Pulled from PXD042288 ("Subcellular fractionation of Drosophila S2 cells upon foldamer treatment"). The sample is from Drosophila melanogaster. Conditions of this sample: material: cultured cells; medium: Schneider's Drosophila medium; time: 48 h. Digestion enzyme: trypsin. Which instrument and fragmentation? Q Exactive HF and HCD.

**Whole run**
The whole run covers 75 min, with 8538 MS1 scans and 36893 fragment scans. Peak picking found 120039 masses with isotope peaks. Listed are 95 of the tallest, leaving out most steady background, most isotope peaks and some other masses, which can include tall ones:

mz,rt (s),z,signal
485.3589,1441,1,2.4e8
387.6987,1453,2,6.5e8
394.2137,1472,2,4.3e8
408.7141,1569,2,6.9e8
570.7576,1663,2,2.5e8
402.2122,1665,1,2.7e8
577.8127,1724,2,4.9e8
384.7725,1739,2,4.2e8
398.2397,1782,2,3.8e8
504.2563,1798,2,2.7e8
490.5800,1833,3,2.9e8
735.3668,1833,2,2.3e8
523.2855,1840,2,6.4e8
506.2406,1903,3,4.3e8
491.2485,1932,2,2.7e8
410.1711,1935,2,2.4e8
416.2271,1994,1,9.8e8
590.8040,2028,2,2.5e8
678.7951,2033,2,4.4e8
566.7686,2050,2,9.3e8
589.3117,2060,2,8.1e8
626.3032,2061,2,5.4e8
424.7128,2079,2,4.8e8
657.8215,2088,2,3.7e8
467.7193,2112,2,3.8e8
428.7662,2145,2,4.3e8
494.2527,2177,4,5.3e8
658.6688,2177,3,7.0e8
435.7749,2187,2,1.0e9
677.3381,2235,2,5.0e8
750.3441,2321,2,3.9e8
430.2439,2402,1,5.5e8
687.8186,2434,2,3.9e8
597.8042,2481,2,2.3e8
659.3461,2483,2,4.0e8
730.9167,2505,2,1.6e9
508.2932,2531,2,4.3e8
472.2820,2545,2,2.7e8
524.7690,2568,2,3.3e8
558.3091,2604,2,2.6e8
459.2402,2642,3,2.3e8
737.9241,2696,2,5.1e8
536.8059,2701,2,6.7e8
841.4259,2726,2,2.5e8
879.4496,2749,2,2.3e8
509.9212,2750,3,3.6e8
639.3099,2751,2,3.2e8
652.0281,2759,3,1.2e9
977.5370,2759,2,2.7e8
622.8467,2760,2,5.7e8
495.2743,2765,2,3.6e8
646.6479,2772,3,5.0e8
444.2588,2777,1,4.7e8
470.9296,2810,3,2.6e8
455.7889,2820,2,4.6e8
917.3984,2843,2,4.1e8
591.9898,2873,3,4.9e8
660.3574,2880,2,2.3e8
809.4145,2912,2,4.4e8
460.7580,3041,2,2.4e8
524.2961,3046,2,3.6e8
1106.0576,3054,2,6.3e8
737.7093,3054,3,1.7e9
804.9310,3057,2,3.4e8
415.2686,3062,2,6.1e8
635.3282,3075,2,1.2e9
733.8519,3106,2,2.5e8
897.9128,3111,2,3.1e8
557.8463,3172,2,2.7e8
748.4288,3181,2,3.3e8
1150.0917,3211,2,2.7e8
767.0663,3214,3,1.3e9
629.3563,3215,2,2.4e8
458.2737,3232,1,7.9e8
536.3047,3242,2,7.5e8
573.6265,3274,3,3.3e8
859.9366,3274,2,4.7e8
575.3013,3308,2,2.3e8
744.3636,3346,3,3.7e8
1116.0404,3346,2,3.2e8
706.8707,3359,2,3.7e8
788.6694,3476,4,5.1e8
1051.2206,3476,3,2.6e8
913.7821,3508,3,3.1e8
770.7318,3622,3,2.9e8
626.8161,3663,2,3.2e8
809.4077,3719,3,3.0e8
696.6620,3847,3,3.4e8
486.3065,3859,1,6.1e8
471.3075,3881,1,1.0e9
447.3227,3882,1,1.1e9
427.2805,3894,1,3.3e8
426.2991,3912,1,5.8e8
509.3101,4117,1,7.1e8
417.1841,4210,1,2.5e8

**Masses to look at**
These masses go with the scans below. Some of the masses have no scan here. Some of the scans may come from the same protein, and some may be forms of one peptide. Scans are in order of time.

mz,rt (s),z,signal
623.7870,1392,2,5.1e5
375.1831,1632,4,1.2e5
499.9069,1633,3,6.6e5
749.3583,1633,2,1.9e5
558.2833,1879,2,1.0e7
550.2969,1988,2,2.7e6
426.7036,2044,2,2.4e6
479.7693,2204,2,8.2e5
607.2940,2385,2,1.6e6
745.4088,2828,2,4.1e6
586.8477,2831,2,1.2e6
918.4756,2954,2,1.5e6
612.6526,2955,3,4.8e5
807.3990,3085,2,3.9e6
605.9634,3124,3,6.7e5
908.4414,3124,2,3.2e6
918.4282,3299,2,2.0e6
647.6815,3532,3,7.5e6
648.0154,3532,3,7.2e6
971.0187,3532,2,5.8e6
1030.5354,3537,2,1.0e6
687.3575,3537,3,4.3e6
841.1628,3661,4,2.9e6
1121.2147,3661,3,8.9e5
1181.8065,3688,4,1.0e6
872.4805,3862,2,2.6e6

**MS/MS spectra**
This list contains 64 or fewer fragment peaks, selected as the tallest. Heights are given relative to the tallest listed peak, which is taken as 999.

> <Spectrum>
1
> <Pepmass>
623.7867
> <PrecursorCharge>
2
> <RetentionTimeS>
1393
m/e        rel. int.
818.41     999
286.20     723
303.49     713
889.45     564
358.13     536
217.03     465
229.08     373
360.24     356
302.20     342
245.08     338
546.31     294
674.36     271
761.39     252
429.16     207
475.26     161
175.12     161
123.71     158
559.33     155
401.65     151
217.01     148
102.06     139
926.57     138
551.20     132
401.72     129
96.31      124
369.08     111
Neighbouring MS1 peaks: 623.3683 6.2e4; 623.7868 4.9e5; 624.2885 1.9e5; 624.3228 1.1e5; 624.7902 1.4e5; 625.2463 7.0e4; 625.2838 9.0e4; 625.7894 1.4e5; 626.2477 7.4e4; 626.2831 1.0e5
Leading candidate: [Acetyl]-ADEAGSQADGKR
Match confidence: 99%
Alternatives: none
Source protein: protein O-GlcNAcase (Oga, Q9VDC9)
Assigned peaks: imm. E 102.06; y1 175.12; b2 229.08; int. DE 245.08; b3 358.13; y3 360.24; b4 429.16; y4 475.26; y5 546.31; y6 674.36; y7 761.39; y8 818.41; y9 889.45

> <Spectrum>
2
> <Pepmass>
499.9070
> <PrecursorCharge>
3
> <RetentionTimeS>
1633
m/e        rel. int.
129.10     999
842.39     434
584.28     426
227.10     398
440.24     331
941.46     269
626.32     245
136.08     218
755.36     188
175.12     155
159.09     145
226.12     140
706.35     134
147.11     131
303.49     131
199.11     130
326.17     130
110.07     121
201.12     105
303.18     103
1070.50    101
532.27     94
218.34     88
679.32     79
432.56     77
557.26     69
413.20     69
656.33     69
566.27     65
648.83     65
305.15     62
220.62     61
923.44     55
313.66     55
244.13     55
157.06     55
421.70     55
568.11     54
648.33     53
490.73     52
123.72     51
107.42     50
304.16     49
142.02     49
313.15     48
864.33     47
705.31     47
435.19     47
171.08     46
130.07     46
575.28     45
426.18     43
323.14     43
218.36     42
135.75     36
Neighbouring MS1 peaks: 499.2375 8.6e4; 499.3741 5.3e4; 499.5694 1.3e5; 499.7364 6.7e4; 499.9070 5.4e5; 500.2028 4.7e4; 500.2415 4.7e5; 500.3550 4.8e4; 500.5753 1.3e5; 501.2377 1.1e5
Leading candidate: SDKPEVSEWHQR
Match confidence: 99%
Alternatives: none
Source protein: protein O-GlcNAcase (Oga, Q9VDC9)
Assigned peaks: imm. H 110.07; imm. W 159.09; y1 175.12; int. PE-28 199.11; y3^2 220.62; int. PE 227.10; int. DK 244.13; y2 303.18; y4-17^2 305.15; b3-18 313.15; y4^2 313.66; int. PEV 326.17; y6^2 421.70; y10^3 432.56; y3 440.24; b5 557.26; y9-18^2 575.28; y9^2 584.28; y4 626.32; y10^2 648.33; y10^2 13C 648.83; b6 656.33; y5 755.36; y6 842.39; y7-18 923.44; y7 941.46; y8 1070.50

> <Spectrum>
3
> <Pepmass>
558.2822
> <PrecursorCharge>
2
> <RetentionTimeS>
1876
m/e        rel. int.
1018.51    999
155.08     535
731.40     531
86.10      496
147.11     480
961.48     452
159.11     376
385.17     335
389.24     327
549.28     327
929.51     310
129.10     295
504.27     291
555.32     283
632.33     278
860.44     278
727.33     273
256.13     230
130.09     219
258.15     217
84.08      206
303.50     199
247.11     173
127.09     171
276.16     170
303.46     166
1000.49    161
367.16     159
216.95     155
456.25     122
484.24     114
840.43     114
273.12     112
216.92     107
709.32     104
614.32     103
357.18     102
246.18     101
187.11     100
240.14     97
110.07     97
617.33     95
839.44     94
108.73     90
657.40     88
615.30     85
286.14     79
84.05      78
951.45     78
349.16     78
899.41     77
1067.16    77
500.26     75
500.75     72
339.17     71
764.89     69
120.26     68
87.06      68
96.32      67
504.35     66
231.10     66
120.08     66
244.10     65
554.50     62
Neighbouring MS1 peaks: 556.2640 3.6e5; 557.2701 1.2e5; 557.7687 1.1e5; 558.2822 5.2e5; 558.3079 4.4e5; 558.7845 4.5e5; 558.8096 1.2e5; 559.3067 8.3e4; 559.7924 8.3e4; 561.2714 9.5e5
Leading candidate: PGTEVQDLEK
Match confidence: 99%
Alternatives: none
Source protein: Ribulose-phosphate 3-epimerase (Rpe, Q95RV5)
Assigned peaks: imm. E-18 84.05; imm. K-17 84.08; imm. L/I 86.10; a2 127.09; y1-18 129.10; y1-17 130.09; y1 147.11; b2 155.08; int. TE 231.10; int. QD 244.10; b3 256.13; y2-18 258.15; y2 276.16; a4 357.18; b4-18 367.16; b4 385.17; y3 389.24; a5 456.25; b5 484.24; y9-18^2 500.75; y4 504.27; prec-18^2 549.28; y5-18 614.32; y5-17 615.30; y5 632.33; b7-18 709.32; b7 727.33; y6 731.40; b8 840.43; y7 860.44; b9-18 951.45; y8 961.48; y9-18 1000.49; y9 1018.51

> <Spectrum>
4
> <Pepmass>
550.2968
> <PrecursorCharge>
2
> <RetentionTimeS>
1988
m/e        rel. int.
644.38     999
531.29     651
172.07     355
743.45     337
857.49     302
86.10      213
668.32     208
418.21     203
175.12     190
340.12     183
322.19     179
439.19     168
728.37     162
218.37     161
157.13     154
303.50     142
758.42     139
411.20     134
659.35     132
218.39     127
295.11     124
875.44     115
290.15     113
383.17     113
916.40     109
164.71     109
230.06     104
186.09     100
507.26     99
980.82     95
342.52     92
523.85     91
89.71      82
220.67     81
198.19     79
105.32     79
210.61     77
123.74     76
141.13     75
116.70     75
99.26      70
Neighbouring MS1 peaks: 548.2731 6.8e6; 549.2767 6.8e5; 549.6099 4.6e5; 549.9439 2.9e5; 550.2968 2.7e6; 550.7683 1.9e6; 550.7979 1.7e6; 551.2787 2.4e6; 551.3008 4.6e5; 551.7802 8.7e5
Leading candidate: GNANVILQDR
Match confidence: 99%
Alternatives: none
Source protein: protein O-GlcNAcase (Oga, Q9VDC9)
Assigned peaks: imm. L/I 86.10; b2 172.07; y1 175.12; int. NA 186.09; y2 290.15; b4-17 340.12; y3 418.21; b5-17 439.19; y4 531.29; y5 644.38; y6 743.45; y7 857.49

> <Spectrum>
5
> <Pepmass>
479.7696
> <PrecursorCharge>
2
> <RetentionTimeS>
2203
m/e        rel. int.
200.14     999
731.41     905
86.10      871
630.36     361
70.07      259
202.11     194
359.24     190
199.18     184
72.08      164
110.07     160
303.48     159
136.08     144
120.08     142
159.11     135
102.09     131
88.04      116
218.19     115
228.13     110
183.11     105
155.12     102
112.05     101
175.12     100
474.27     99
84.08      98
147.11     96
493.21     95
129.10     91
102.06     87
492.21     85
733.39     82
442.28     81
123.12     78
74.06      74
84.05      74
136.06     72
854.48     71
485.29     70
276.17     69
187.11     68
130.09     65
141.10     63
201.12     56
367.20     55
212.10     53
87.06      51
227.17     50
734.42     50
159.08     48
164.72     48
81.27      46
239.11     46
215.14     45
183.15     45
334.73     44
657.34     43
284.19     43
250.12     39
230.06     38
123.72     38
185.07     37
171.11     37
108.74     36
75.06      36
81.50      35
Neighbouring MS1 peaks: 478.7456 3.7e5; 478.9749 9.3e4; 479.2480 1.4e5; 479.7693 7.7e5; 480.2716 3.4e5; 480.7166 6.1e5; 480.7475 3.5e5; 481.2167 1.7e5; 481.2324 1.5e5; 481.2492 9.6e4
Leading candidate: NITGVDIAR
Match confidence: 95%
Alternatives: none
Source protein: Flotillin-1 (Flo1, O61491)
Assigned peaks: imm. V 72.08; imm. T 74.06; imm. L/I 86.10; a1 87.06; imm. D 88.04; int. TG 159.08; y1 175.12; a2 200.14; int. IT 215.14; b2 228.13; y3 359.24; y4 474.27; y6 630.36; y7 731.41

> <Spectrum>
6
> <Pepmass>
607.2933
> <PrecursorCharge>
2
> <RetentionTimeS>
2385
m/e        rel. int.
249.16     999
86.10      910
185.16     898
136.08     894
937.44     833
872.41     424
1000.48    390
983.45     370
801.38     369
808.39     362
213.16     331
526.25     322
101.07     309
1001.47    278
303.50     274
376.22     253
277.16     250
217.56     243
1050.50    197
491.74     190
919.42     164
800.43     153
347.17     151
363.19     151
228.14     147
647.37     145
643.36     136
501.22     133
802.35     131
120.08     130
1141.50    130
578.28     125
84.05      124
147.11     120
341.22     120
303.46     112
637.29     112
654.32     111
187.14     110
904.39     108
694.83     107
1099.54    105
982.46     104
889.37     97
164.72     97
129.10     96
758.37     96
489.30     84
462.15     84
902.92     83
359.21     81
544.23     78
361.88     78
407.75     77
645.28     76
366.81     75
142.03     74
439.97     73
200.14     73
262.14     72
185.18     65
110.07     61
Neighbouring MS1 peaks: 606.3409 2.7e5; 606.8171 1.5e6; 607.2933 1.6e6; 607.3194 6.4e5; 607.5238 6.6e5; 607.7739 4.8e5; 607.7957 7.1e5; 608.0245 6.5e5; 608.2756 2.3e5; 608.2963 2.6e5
Leading candidate: YLEC[+58.0055]SALTQK
Match confidence: 90%
Alternatives: none
Source protein: Ras-related protein Rac1 (Rac1, P40792) (or a close relative)
Assigned peaks: imm. E-18 84.05; imm. L/I 86.10; imm. Q 101.07; y1-18 129.10; imm. Y 136.08; y1 147.11; a2 249.16; b2 277.16; y3 376.22; y4 489.30; y6 647.37; y7 808.39; y8-18 919.42; y8 937.44
Probable co-eluting peptide: LVQAFQYTDK, charge 2, m/z 606.82; its peaks: b2 213.16; y2 262.14; b3 341.22; y3 363.19; y4 526.25; y6 801.38; y7 872.41; y8 1000.48; y9 1099.54

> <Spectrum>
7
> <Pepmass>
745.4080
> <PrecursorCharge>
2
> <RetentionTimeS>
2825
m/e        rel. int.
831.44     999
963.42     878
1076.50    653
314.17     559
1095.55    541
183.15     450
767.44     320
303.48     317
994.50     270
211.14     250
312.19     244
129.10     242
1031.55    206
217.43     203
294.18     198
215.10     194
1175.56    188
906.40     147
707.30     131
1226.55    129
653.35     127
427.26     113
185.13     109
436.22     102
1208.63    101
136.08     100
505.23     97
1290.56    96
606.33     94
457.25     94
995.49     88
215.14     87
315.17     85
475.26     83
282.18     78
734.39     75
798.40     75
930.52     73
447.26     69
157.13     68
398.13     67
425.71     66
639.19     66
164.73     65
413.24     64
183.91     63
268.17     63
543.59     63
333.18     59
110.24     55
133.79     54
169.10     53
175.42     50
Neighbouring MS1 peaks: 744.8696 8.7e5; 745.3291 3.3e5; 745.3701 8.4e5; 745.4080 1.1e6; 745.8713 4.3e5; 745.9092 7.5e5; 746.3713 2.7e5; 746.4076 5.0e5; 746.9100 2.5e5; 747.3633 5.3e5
Leading candidate: LAPITYPQGLAM[Oxidation]AK
Match confidence: 99%
Alternatives: none
Source protein: Ras-related protein Rac1 (Rac1, P40792)
Assigned peaks: y1-18 129.10; imm. Y 136.08; a2 157.13; b2 185.13; b3 282.18; int. PIT-18 294.18; int. PIT 312.19; y4 436.22; int. PITY 475.26; y6 606.33; y12^2 653.35; y7 734.39; y8-64 767.44; y8 831.44; y9 994.50; y10-64 1031.55; y10 1095.55; y11 1208.63

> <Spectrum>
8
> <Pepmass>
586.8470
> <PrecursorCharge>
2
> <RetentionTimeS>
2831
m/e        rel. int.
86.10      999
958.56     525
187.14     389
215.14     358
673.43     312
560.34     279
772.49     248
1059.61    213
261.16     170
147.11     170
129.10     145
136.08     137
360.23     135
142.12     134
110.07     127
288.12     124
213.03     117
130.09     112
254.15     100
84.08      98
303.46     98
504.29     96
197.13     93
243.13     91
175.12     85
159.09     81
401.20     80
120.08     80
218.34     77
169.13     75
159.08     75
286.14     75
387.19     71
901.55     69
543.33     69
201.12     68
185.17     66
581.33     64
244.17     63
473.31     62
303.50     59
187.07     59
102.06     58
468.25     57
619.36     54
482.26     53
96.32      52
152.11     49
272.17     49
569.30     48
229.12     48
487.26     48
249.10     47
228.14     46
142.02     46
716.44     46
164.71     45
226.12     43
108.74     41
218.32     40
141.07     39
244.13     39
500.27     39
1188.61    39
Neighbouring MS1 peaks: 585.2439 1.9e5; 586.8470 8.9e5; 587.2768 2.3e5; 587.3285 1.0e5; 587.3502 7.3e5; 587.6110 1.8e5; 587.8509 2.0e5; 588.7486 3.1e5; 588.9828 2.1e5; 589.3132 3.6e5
Leading candidate: LTGEVLSIVNK
Match confidence: 99%
Alternatives: none
Source protein: Flotillin-1 (Flo1, O61491)
Assigned peaks: imm. K-17 84.08; imm. L/I 86.10; imm. E 102.06; y1-18 129.10; y1-17 130.09; int. TG-18 141.07; y1 147.11; int. TG 159.08; int. GE 187.07; a2 187.14; b2-18 197.13; int. LS 201.12; b2 215.14; int. EV 229.12; y2-17 244.13; a3 244.17; b3-18 254.15; y2 261.16; int. GEV 286.14; int. TGE 288.12; y3 360.23; int. TGEV 387.19; b4 401.20; y4 473.31; b5-18 482.26; b5 500.27; y5 560.34; y6 673.43; y7 772.49; y8 901.55; y9 958.56; y10 1059.61

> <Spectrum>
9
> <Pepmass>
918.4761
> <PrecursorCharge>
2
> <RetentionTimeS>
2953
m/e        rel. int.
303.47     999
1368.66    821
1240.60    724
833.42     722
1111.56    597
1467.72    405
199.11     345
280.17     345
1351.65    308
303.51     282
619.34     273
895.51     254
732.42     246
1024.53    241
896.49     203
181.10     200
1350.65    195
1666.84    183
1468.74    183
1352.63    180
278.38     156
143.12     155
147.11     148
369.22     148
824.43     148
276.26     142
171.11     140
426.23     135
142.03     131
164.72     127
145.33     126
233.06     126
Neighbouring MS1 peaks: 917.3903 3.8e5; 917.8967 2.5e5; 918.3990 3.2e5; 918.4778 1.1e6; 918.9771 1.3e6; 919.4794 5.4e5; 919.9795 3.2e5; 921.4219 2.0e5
Leading candidate: AVPTVQESEYLNTLGSK
Match confidence: 99%
Alternatives: none
Source protein: protein O-GlcNAcase (Oga, Q9VDC9)
Assigned peaks: a2 143.12; y1 147.11; b2 171.11; int. PT-18 181.10; int. PT 199.11; b4 369.22; int. PTVQ 426.23; y6 619.34; y7 732.42; y15^2 833.42; y9 1024.53; y10 1111.56; y11 1240.60; y12-18 1350.65; y12-18 13C 1351.65; y12 1368.66; y13 1467.72

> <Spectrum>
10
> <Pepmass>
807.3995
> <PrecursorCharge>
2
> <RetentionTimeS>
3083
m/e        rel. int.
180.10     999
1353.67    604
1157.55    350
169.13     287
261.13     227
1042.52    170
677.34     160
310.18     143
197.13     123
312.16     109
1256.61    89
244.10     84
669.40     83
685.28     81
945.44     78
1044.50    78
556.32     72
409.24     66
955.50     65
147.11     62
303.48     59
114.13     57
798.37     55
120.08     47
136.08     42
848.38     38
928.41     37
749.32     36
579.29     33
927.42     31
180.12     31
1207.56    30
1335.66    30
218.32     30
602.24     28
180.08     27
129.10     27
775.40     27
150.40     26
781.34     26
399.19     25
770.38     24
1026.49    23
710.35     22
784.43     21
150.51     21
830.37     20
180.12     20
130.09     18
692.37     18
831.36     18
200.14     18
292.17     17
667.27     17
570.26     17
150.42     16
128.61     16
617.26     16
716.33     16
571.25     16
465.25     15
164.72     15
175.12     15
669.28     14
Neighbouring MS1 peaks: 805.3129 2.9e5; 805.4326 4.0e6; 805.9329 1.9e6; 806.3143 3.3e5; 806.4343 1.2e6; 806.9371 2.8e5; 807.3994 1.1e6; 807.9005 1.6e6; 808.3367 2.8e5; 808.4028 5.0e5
Leading candidate: LM[Oxidation]PVDSGNDLFVYK
Match confidence: 99%
Alternatives: none
Source protein: protein O-GlcNAcase (Oga, Q9VDC9)
Assigned peaks: imm. F 120.08; y1-18 129.10; y1-17 130.09; imm. Y 136.08; y1 147.11; b2-64 197.13; b2 261.13; y2-18 292.17; y2 310.18; int. PVD 312.16; int. PVDS 399.19; y3 409.24; y4 556.32; y5 669.40; y12^2 677.34; b7 716.33; prec-64^2 775.40; y6 784.43; b8 830.37; y8 955.50; y9 1042.52; y10 1157.55; y11 1256.61; y12-18 1335.66; y12 1353.67

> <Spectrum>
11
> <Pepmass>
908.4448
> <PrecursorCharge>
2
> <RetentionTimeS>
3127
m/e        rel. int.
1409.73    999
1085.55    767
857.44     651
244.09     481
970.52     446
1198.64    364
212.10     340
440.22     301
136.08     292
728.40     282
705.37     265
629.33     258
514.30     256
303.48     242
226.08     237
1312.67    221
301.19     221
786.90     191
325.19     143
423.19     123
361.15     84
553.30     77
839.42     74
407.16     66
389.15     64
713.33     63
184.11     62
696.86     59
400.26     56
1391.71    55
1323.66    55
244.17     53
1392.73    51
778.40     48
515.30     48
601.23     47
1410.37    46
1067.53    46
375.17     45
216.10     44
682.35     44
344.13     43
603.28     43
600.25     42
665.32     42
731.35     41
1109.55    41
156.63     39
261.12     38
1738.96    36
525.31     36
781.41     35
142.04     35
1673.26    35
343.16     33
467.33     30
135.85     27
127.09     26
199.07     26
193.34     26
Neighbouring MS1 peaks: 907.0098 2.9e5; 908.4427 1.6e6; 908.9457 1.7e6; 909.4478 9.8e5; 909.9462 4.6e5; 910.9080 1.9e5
Leading candidate: ENYPNLDIEVDGGVGPK
Match confidence: 99%
Alternatives: none
Source protein: Ribulose-phosphate 3-epimerase (Rpe, Q95RV5)
Assigned peaks: imm. Y 136.08; int. PN-28 184.11; int. PN 212.10; a2 216.10; b2-18 226.08; b2 244.09; y2 244.17; int. YP 261.12; y3 301.19; int. PNL 325.19; int. NLD 343.16; int. NYP 375.17; b3-18 389.15; y4 400.26; b3 407.16; int. PNLD 440.22; y6 514.30; int. PNLDI 553.30; b5-18 600.25; b5-17 601.23; y7 629.33; int. PNLDIE 682.35; y14-17^2 696.86; y14^2 705.37; b6-18 713.33; y8 728.40; b6 731.35; y15^2 786.90; y9-18 839.42; y9 857.44; y10 970.52; y11-18 1067.53; y11 1085.55; y12 1198.64; y13 1312.67; y14-18 1391.71; y14 1409.73

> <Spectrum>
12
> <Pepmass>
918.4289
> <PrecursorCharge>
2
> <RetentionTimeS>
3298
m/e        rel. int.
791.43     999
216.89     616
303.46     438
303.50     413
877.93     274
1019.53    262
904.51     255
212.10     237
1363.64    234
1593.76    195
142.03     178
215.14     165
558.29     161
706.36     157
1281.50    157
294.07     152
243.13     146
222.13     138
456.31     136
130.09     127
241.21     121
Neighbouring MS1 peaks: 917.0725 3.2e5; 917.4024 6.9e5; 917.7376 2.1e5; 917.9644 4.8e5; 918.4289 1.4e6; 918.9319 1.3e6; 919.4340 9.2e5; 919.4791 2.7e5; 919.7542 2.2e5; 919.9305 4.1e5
Leading candidate: LETENDDDLPAEFLSK
Match confidence: 90%
Alternatives: none
Source protein: protein O-GlcNAcase (Oga, Q9VDC9)
Assigned peaks: y1-17 130.09; a2 215.14; b2 243.13; int. PAEFL 558.29; y7 791.43; y8 904.51; y9 1019.53; y12 1363.64

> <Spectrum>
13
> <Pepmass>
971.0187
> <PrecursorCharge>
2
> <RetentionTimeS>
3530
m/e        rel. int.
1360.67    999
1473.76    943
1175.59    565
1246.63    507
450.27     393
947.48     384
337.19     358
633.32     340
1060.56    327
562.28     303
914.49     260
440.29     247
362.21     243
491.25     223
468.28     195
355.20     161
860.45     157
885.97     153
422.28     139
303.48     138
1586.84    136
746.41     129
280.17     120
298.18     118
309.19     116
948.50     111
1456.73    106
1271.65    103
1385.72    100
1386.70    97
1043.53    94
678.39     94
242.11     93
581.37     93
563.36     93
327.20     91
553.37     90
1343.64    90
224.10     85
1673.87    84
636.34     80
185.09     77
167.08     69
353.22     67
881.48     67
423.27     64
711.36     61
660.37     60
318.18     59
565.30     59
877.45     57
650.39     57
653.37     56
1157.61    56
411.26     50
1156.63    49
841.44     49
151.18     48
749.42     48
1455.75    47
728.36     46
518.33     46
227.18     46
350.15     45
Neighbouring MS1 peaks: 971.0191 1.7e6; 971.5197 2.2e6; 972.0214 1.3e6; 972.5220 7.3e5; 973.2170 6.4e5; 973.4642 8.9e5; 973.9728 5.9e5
Leading candidate: IGPSILNADLSNLAAESQK
Match confidence: 99%
Alternatives: none
Source protein: Ribulose-phosphate 3-epimerase (Rpe, Q95RV5)
Assigned peaks: int. PS-18 167.08; int. PS 185.09; int. GPS-18 224.10; int. IL 227.18; int. GPS 242.11; int. PSI-18 280.17; int. PSI 298.18; a4 327.20; b4-18 337.19; b4 355.20; y3 362.21; int. PSIL 411.26; a5 440.29; b5-18 450.27; b5 468.28; y4 491.25; a6 553.37; y5 562.28; b6-18 563.36; b6 581.37; y6 633.32; b7-17 678.39; y7 746.41; b8-17 749.42; y8 860.45; y17-17^2 877.45; b9 881.48; y17^2 885.97; y9 947.48; y10-17 1043.53; y10 1060.56; y11 1175.59; y12 1246.63; y13-17 1343.64; y13 1360.67; y14-18 1455.75; y14-17 1456.73; y14 1473.76; y15 1586.84; y16 1673.87

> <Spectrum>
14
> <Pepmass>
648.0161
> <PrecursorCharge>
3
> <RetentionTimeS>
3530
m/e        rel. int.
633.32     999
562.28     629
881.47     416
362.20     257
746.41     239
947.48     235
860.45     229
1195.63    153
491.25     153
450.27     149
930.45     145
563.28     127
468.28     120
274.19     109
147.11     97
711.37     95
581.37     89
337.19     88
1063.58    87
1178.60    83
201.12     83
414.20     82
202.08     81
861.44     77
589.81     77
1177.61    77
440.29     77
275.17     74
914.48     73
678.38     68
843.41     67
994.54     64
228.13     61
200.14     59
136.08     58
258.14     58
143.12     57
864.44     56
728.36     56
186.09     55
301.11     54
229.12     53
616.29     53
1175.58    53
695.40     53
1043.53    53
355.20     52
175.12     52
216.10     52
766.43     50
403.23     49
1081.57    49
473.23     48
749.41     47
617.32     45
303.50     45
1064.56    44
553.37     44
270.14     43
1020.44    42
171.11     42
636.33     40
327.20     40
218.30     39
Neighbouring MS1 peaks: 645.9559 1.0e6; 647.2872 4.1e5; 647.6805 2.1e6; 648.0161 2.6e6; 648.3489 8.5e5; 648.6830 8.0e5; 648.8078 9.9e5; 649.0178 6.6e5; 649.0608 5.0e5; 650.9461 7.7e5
Leading candidate: IGPSILNADLSNLAAESQK selected as M+1
Match confidence: 99%
Alternatives: none
Source protein: Ribulose-phosphate 3-epimerase (Rpe, Q95RV5)
Assigned peaks: a2 143.12; y1 147.11; b2 171.11; int. NA 186.09; int. LN-28 200.14; int. SI 201.12; int. SN 202.08; int. SQ 216.10; int. LN 228.13; int. DL 229.12; y2-17 258.14; y2 275.17; a4 327.20; b4-18 337.19; b4 355.20; y3 362.20; int. LNAD 414.20; a5 440.29; b5-18 450.27; b5 468.28; y4-18 473.23; y4 491.25; a6 553.37; y5 562.28; b6 581.37; y6-17 616.29; y6 633.32; b7-17 678.38; b7 695.40; y7 746.41; b8-17 749.41; b8 766.43; y8 860.45; b9-17 864.44; b9 881.47; y18^2 914.48; y9-17 930.45; y9 947.48; y10-17 1043.53; b11-18 1063.58; b11-17 1064.56; b11 1081.57; y11 1175.58; b12-18 1177.61; b12-17 1178.60; b12 1195.63

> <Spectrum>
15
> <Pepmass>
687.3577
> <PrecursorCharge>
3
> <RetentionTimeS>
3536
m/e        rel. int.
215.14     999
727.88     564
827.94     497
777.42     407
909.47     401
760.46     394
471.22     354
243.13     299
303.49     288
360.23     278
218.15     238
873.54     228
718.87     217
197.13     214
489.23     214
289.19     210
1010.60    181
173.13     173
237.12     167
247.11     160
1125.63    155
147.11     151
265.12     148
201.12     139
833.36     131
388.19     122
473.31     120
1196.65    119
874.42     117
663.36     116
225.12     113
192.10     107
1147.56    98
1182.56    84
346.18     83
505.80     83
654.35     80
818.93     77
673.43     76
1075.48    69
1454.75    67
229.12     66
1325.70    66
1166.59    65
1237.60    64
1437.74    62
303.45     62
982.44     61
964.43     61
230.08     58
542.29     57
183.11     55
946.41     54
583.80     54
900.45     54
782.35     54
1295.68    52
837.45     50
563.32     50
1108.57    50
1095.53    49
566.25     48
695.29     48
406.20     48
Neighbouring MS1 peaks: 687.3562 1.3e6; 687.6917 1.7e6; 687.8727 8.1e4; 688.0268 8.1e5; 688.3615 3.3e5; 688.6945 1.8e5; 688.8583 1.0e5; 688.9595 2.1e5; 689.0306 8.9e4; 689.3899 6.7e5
Leading candidate: ELYTVEEADHLSSLIAAAK
Match confidence: 99%
Alternatives: none
Source protein: protein O-GlcNAcase (Oga, Q9VDC9)
Assigned peaks: y1 147.11; y2-17 201.12; a2 215.14; y2 218.15; b2-18 225.12; int. VE 229.12; int. YT-28 237.12; b2 243.13; int. YT-18 247.11; int. YT 265.12; y3 289.19; y4 360.23; b3-18 388.19; b3 406.20; y5 473.31; b4-18 489.23; y10^2 505.80; y11^2 563.32; y13-18^2 654.35; y13^2 663.36; y7 673.43; y14-18^2 718.87; y14^2 727.88; y8 760.46; y15^2 777.42; y16-18^2 818.93; y16^2 827.94; y9 873.54; y17-18^2 900.45; y17^2 909.47; y10 1010.60; y11 1125.63; y12 1196.65; y13 1325.70; y14-17 1437.74; y14 1454.75

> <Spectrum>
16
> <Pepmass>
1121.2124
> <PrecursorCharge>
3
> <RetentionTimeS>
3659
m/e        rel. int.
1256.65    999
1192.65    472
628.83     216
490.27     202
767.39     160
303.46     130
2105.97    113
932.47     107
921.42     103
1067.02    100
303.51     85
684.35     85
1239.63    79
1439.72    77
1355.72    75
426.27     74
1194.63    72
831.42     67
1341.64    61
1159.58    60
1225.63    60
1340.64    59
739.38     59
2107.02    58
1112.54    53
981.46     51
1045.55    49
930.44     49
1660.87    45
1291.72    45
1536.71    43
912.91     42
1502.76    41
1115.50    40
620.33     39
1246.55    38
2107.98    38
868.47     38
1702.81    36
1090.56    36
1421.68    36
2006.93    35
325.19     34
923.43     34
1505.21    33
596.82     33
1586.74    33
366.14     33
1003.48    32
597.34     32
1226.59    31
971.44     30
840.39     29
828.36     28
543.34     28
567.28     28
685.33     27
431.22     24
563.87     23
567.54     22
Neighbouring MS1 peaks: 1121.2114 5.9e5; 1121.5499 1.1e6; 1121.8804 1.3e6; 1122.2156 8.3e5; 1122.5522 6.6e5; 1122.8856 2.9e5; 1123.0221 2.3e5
Leading candidate: LLDNGADYLHLDVM[Oxidation]DGTFVPNLTFGHPM[Oxidation]VK
Match confidence: 99%
Alternatives: none
Source protein: Ribulose-phosphate 3-epimerase (Rpe, Q95RV5)
Assigned peaks: int. PNL 325.19; y4-64 426.27; y4 490.27; b6-17 567.28; y11-64^2 596.82; y11^2 628.83; y6 684.35; y7 831.42; y8-64 868.47; b17-18^2 921.42; b17^2 930.44; y8 932.47; y9 1045.55; b10 1112.54; y10 1159.58; y11-64 1192.65; b11 1225.63; y11-17 1239.63; y11 1256.65; y12-64 1291.72; b12 1340.64; b12 13C 1341.64; y12 1355.72; b13-18 1421.68; b13 1439.72; y13 1502.76; b14 1586.74; y15 1660.87; b18 2006.93; b19 2105.97

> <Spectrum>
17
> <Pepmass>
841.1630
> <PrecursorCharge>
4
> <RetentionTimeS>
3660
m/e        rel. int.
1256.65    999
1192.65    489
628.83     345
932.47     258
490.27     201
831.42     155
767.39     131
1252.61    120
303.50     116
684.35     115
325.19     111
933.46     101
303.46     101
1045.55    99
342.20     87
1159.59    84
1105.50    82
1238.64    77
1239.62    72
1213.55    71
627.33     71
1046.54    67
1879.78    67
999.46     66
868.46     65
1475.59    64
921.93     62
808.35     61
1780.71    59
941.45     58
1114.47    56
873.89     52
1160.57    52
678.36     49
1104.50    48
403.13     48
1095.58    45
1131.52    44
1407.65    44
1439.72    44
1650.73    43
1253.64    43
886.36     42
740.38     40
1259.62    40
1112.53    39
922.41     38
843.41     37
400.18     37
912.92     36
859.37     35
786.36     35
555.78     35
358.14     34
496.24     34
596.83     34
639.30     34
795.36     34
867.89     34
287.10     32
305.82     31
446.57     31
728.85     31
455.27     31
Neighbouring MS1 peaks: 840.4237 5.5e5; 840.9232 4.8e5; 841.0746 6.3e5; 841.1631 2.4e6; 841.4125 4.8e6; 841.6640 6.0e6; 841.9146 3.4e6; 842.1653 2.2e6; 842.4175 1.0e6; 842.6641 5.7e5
The same neutral mass as scan 16, in a different charge state and at about the same time. The peaks in common include that scan's y4, y6, y7, y8, y9, y10, y11 and y11^2.
Leading candidate: LLDNGADYLHLDVM[Oxidation]DGTFVPNLTFGHPM[Oxidation]VK
Match confidence: 90%
Alternatives: none
Source protein: Ribulose-phosphate 3-epimerase (Rpe, Q95RV5)
Assigned peaks: int. DNG 287.10; int. PNL 325.19; b3 342.20; int. DNGA 358.14; int. LDNG 400.18; y4 490.27; b5-17 496.24; y11-64^2 596.83; y5 627.33; y11^2 628.83; y12^2 678.36; y6 684.35; y7 831.42; y8-64 868.46; y8 932.47; y9 1045.55; b10 1112.53; y10 1159.59; y11-64 1192.65; y11-18 1238.64; y11-17 1239.62; y11 1256.65; b13 1439.72

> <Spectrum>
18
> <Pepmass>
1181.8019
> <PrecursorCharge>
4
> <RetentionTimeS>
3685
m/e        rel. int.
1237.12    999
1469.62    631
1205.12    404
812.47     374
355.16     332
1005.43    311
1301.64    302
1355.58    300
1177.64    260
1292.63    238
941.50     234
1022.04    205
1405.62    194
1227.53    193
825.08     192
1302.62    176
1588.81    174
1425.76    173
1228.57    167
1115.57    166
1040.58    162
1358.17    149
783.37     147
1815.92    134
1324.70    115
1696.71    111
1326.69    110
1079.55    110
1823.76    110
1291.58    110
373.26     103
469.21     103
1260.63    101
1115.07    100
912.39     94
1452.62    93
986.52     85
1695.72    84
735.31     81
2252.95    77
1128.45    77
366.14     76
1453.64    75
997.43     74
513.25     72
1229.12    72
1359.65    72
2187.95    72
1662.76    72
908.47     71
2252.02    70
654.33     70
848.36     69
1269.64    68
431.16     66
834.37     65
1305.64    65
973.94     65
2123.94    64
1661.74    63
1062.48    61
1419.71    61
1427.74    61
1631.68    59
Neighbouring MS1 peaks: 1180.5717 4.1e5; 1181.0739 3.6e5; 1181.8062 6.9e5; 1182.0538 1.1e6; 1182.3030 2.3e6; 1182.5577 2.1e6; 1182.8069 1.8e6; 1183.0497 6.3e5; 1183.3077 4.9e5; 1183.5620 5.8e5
Leading candidate: TAFFETHM[Dioxidation]MVQNPEQWIEPM[Oxidation]ADAGVNLYTFHVEPVQDVVR
Match confidence: 65%
Alternatives: TAFFETHMM[Dioxidation]VQNPEQWIEPM[Oxidation]ADAGVNLYTFHVEPVQDVVR, 20%; another sequence or form, 15%
Source protein: Ribulose-phosphate 3-epimerase (Rpe, Q95RV5)
Assigned peaks for the leading candidate: int. PEQ 355.16; y3 373.26; int. PM[Oxidation]AD 431.16; int. QNPE 469.21; int. FHVE 513.25; y11-17^2 654.33; b12^2 735.31; int. PEQWIE 783.37; y7 812.47; y22^3 825.08; b7 834.37; b14^2 848.36; y15^2 908.47; b15^2 912.39; y8 941.50; y17^2 986.52; b8 997.43; b16^2 1005.43; y18^2 1022.04; y9 1040.58; y19^2 1079.55; y20^2 1115.07; y20^2 13C 1115.57; b9 1128.45; y10 1177.64; y22-64^2 1205.12; b10 1227.53; y22^2 1237.12; y23-64^2 1269.64; y23-18^2 1292.63; y23^2 1301.64; y11 1324.70; b11 1355.58; y24^2 1358.17; b24^2 1405.62; y12 1425.76; b12-17 1452.62; b12 1469.62; y13 1588.81; b14 1695.72; b14 13C 1696.71; y15 1815.92; b15 1823.76; b18 2252.02

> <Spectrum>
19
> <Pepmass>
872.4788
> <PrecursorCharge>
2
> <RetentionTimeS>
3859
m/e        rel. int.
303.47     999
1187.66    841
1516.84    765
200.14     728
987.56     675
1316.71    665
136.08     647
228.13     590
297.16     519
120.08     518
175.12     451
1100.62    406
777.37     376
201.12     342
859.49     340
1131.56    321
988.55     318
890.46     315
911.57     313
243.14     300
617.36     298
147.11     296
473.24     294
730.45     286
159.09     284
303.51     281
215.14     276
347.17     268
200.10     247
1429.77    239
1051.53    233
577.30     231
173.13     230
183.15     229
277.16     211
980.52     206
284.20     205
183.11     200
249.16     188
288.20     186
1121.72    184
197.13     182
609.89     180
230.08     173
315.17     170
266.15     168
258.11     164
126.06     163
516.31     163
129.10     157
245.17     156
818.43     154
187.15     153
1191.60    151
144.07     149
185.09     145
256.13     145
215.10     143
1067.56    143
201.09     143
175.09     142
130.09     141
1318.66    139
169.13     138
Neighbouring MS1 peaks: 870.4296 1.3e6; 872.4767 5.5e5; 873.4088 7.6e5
Leading candidate: NISLESIQEITEVLR
Match confidence: 99%
Alternatives: none
Source protein: protein O-GlcNAcase (Oga, Q9VDC9)
Assigned peaks: y1 175.12; a2 200.14; b2 228.13; y2 288.20; b3-18 297.16; b3 315.17; y4 516.31; y5 617.36; y6 730.45; y7 859.49; y8 987.56; y9 1100.62; y10 1187.66; y11 1316.71; y12 1429.77; y13 1516.84

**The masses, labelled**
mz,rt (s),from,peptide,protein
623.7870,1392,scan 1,[Acetyl]-ADEAGSQADGKR,Oga
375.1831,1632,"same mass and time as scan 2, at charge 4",SDKPEVSEWHQR,Oga
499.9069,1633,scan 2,SDKPEVSEWHQR,Oga
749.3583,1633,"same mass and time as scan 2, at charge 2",SDKPEVSEWHQR,Oga
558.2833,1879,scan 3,PGTEVQDLEK,Rpe
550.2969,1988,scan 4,GNANVILQDR,Oga
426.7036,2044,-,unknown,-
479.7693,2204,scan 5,NITGVDIAR,Flo1
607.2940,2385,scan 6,YLEC[+58.0055]SALTQK,Rac1 (or a close relative)
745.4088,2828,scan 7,LAPITYPQGLAM[Oxidation]AK,Rac1
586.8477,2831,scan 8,LTGEVLSIVNK,Flo1
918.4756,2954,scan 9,AVPTVQESEYLNTLGSK,Oga
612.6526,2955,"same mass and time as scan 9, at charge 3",AVPTVQESEYLNTLGSK,Oga
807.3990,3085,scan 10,LM[Oxidation]PVDSGNDLFVYK,Oga
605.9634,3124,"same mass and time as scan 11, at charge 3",ENYPNLDIEVDGGVGPK,Rpe
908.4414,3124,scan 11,ENYPNLDIEVDGGVGPK,Rpe
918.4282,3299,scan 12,LETENDDDLPAEFLSK,Oga
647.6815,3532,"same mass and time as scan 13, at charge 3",IGPSILNADLSNLAAESQK,Rpe
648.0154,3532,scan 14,IGPSILNADLSNLAAESQK selected as M+1,Rpe
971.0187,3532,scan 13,IGPSILNADLSNLAAESQK,Rpe
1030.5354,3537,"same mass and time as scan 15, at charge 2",ELYTVEEADHLSSLIAAAK,Oga
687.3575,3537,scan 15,ELYTVEEADHLSSLIAAAK,Oga
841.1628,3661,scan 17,LLDNGADYLHLDVM[Oxidation]DGTFVPNLTFGHPM[Oxidation]VK,Rpe
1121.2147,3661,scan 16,LLDNGADYLHLDVM[Oxidation]DGTFVPNLTFGHPM[Oxidation]VK,Rpe
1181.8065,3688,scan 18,TAFFETHM[Dioxidation]MVQNPEQWIEPM[Oxidation]ADAGVNLYTFHVEPVQDVVR (site uncertain),Rpe
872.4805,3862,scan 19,NISLESIQEITEVLR,Oga

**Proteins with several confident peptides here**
- Scans 1, 2, 4, 9, 10, 12, 15 and 19: 8 peptides of protein O-GlcNAcase (Oga, Q9VDC9). These scans cover residues 2-13, 67-85, 181-197, 215-229, 307-322, 643-652, 663-674 and 774-787 of its 1019 residues.
- Scans 3, 11, 13, 14, 16, 17 and 18: 5 peptides of Ribulose-phosphate 3-epimerase (Rpe, Q95RV5). These scans cover residues 7-55, 63-102, 120-129 and 164-180 of its 221 residues.
- Scans 5 and 8: 2 peptides of Flotillin-1 (Flo1, O61491). These scans cover residues 396-406 and 413-421 of its 426 residues.
- Scans 6 and 7: 2 peptides of Ras-related protein Rac1 (Rac1, P40792). These scans cover residues 134-147 and 154-163 of its 192 residues. 1 of the peptides could also come from a close relative.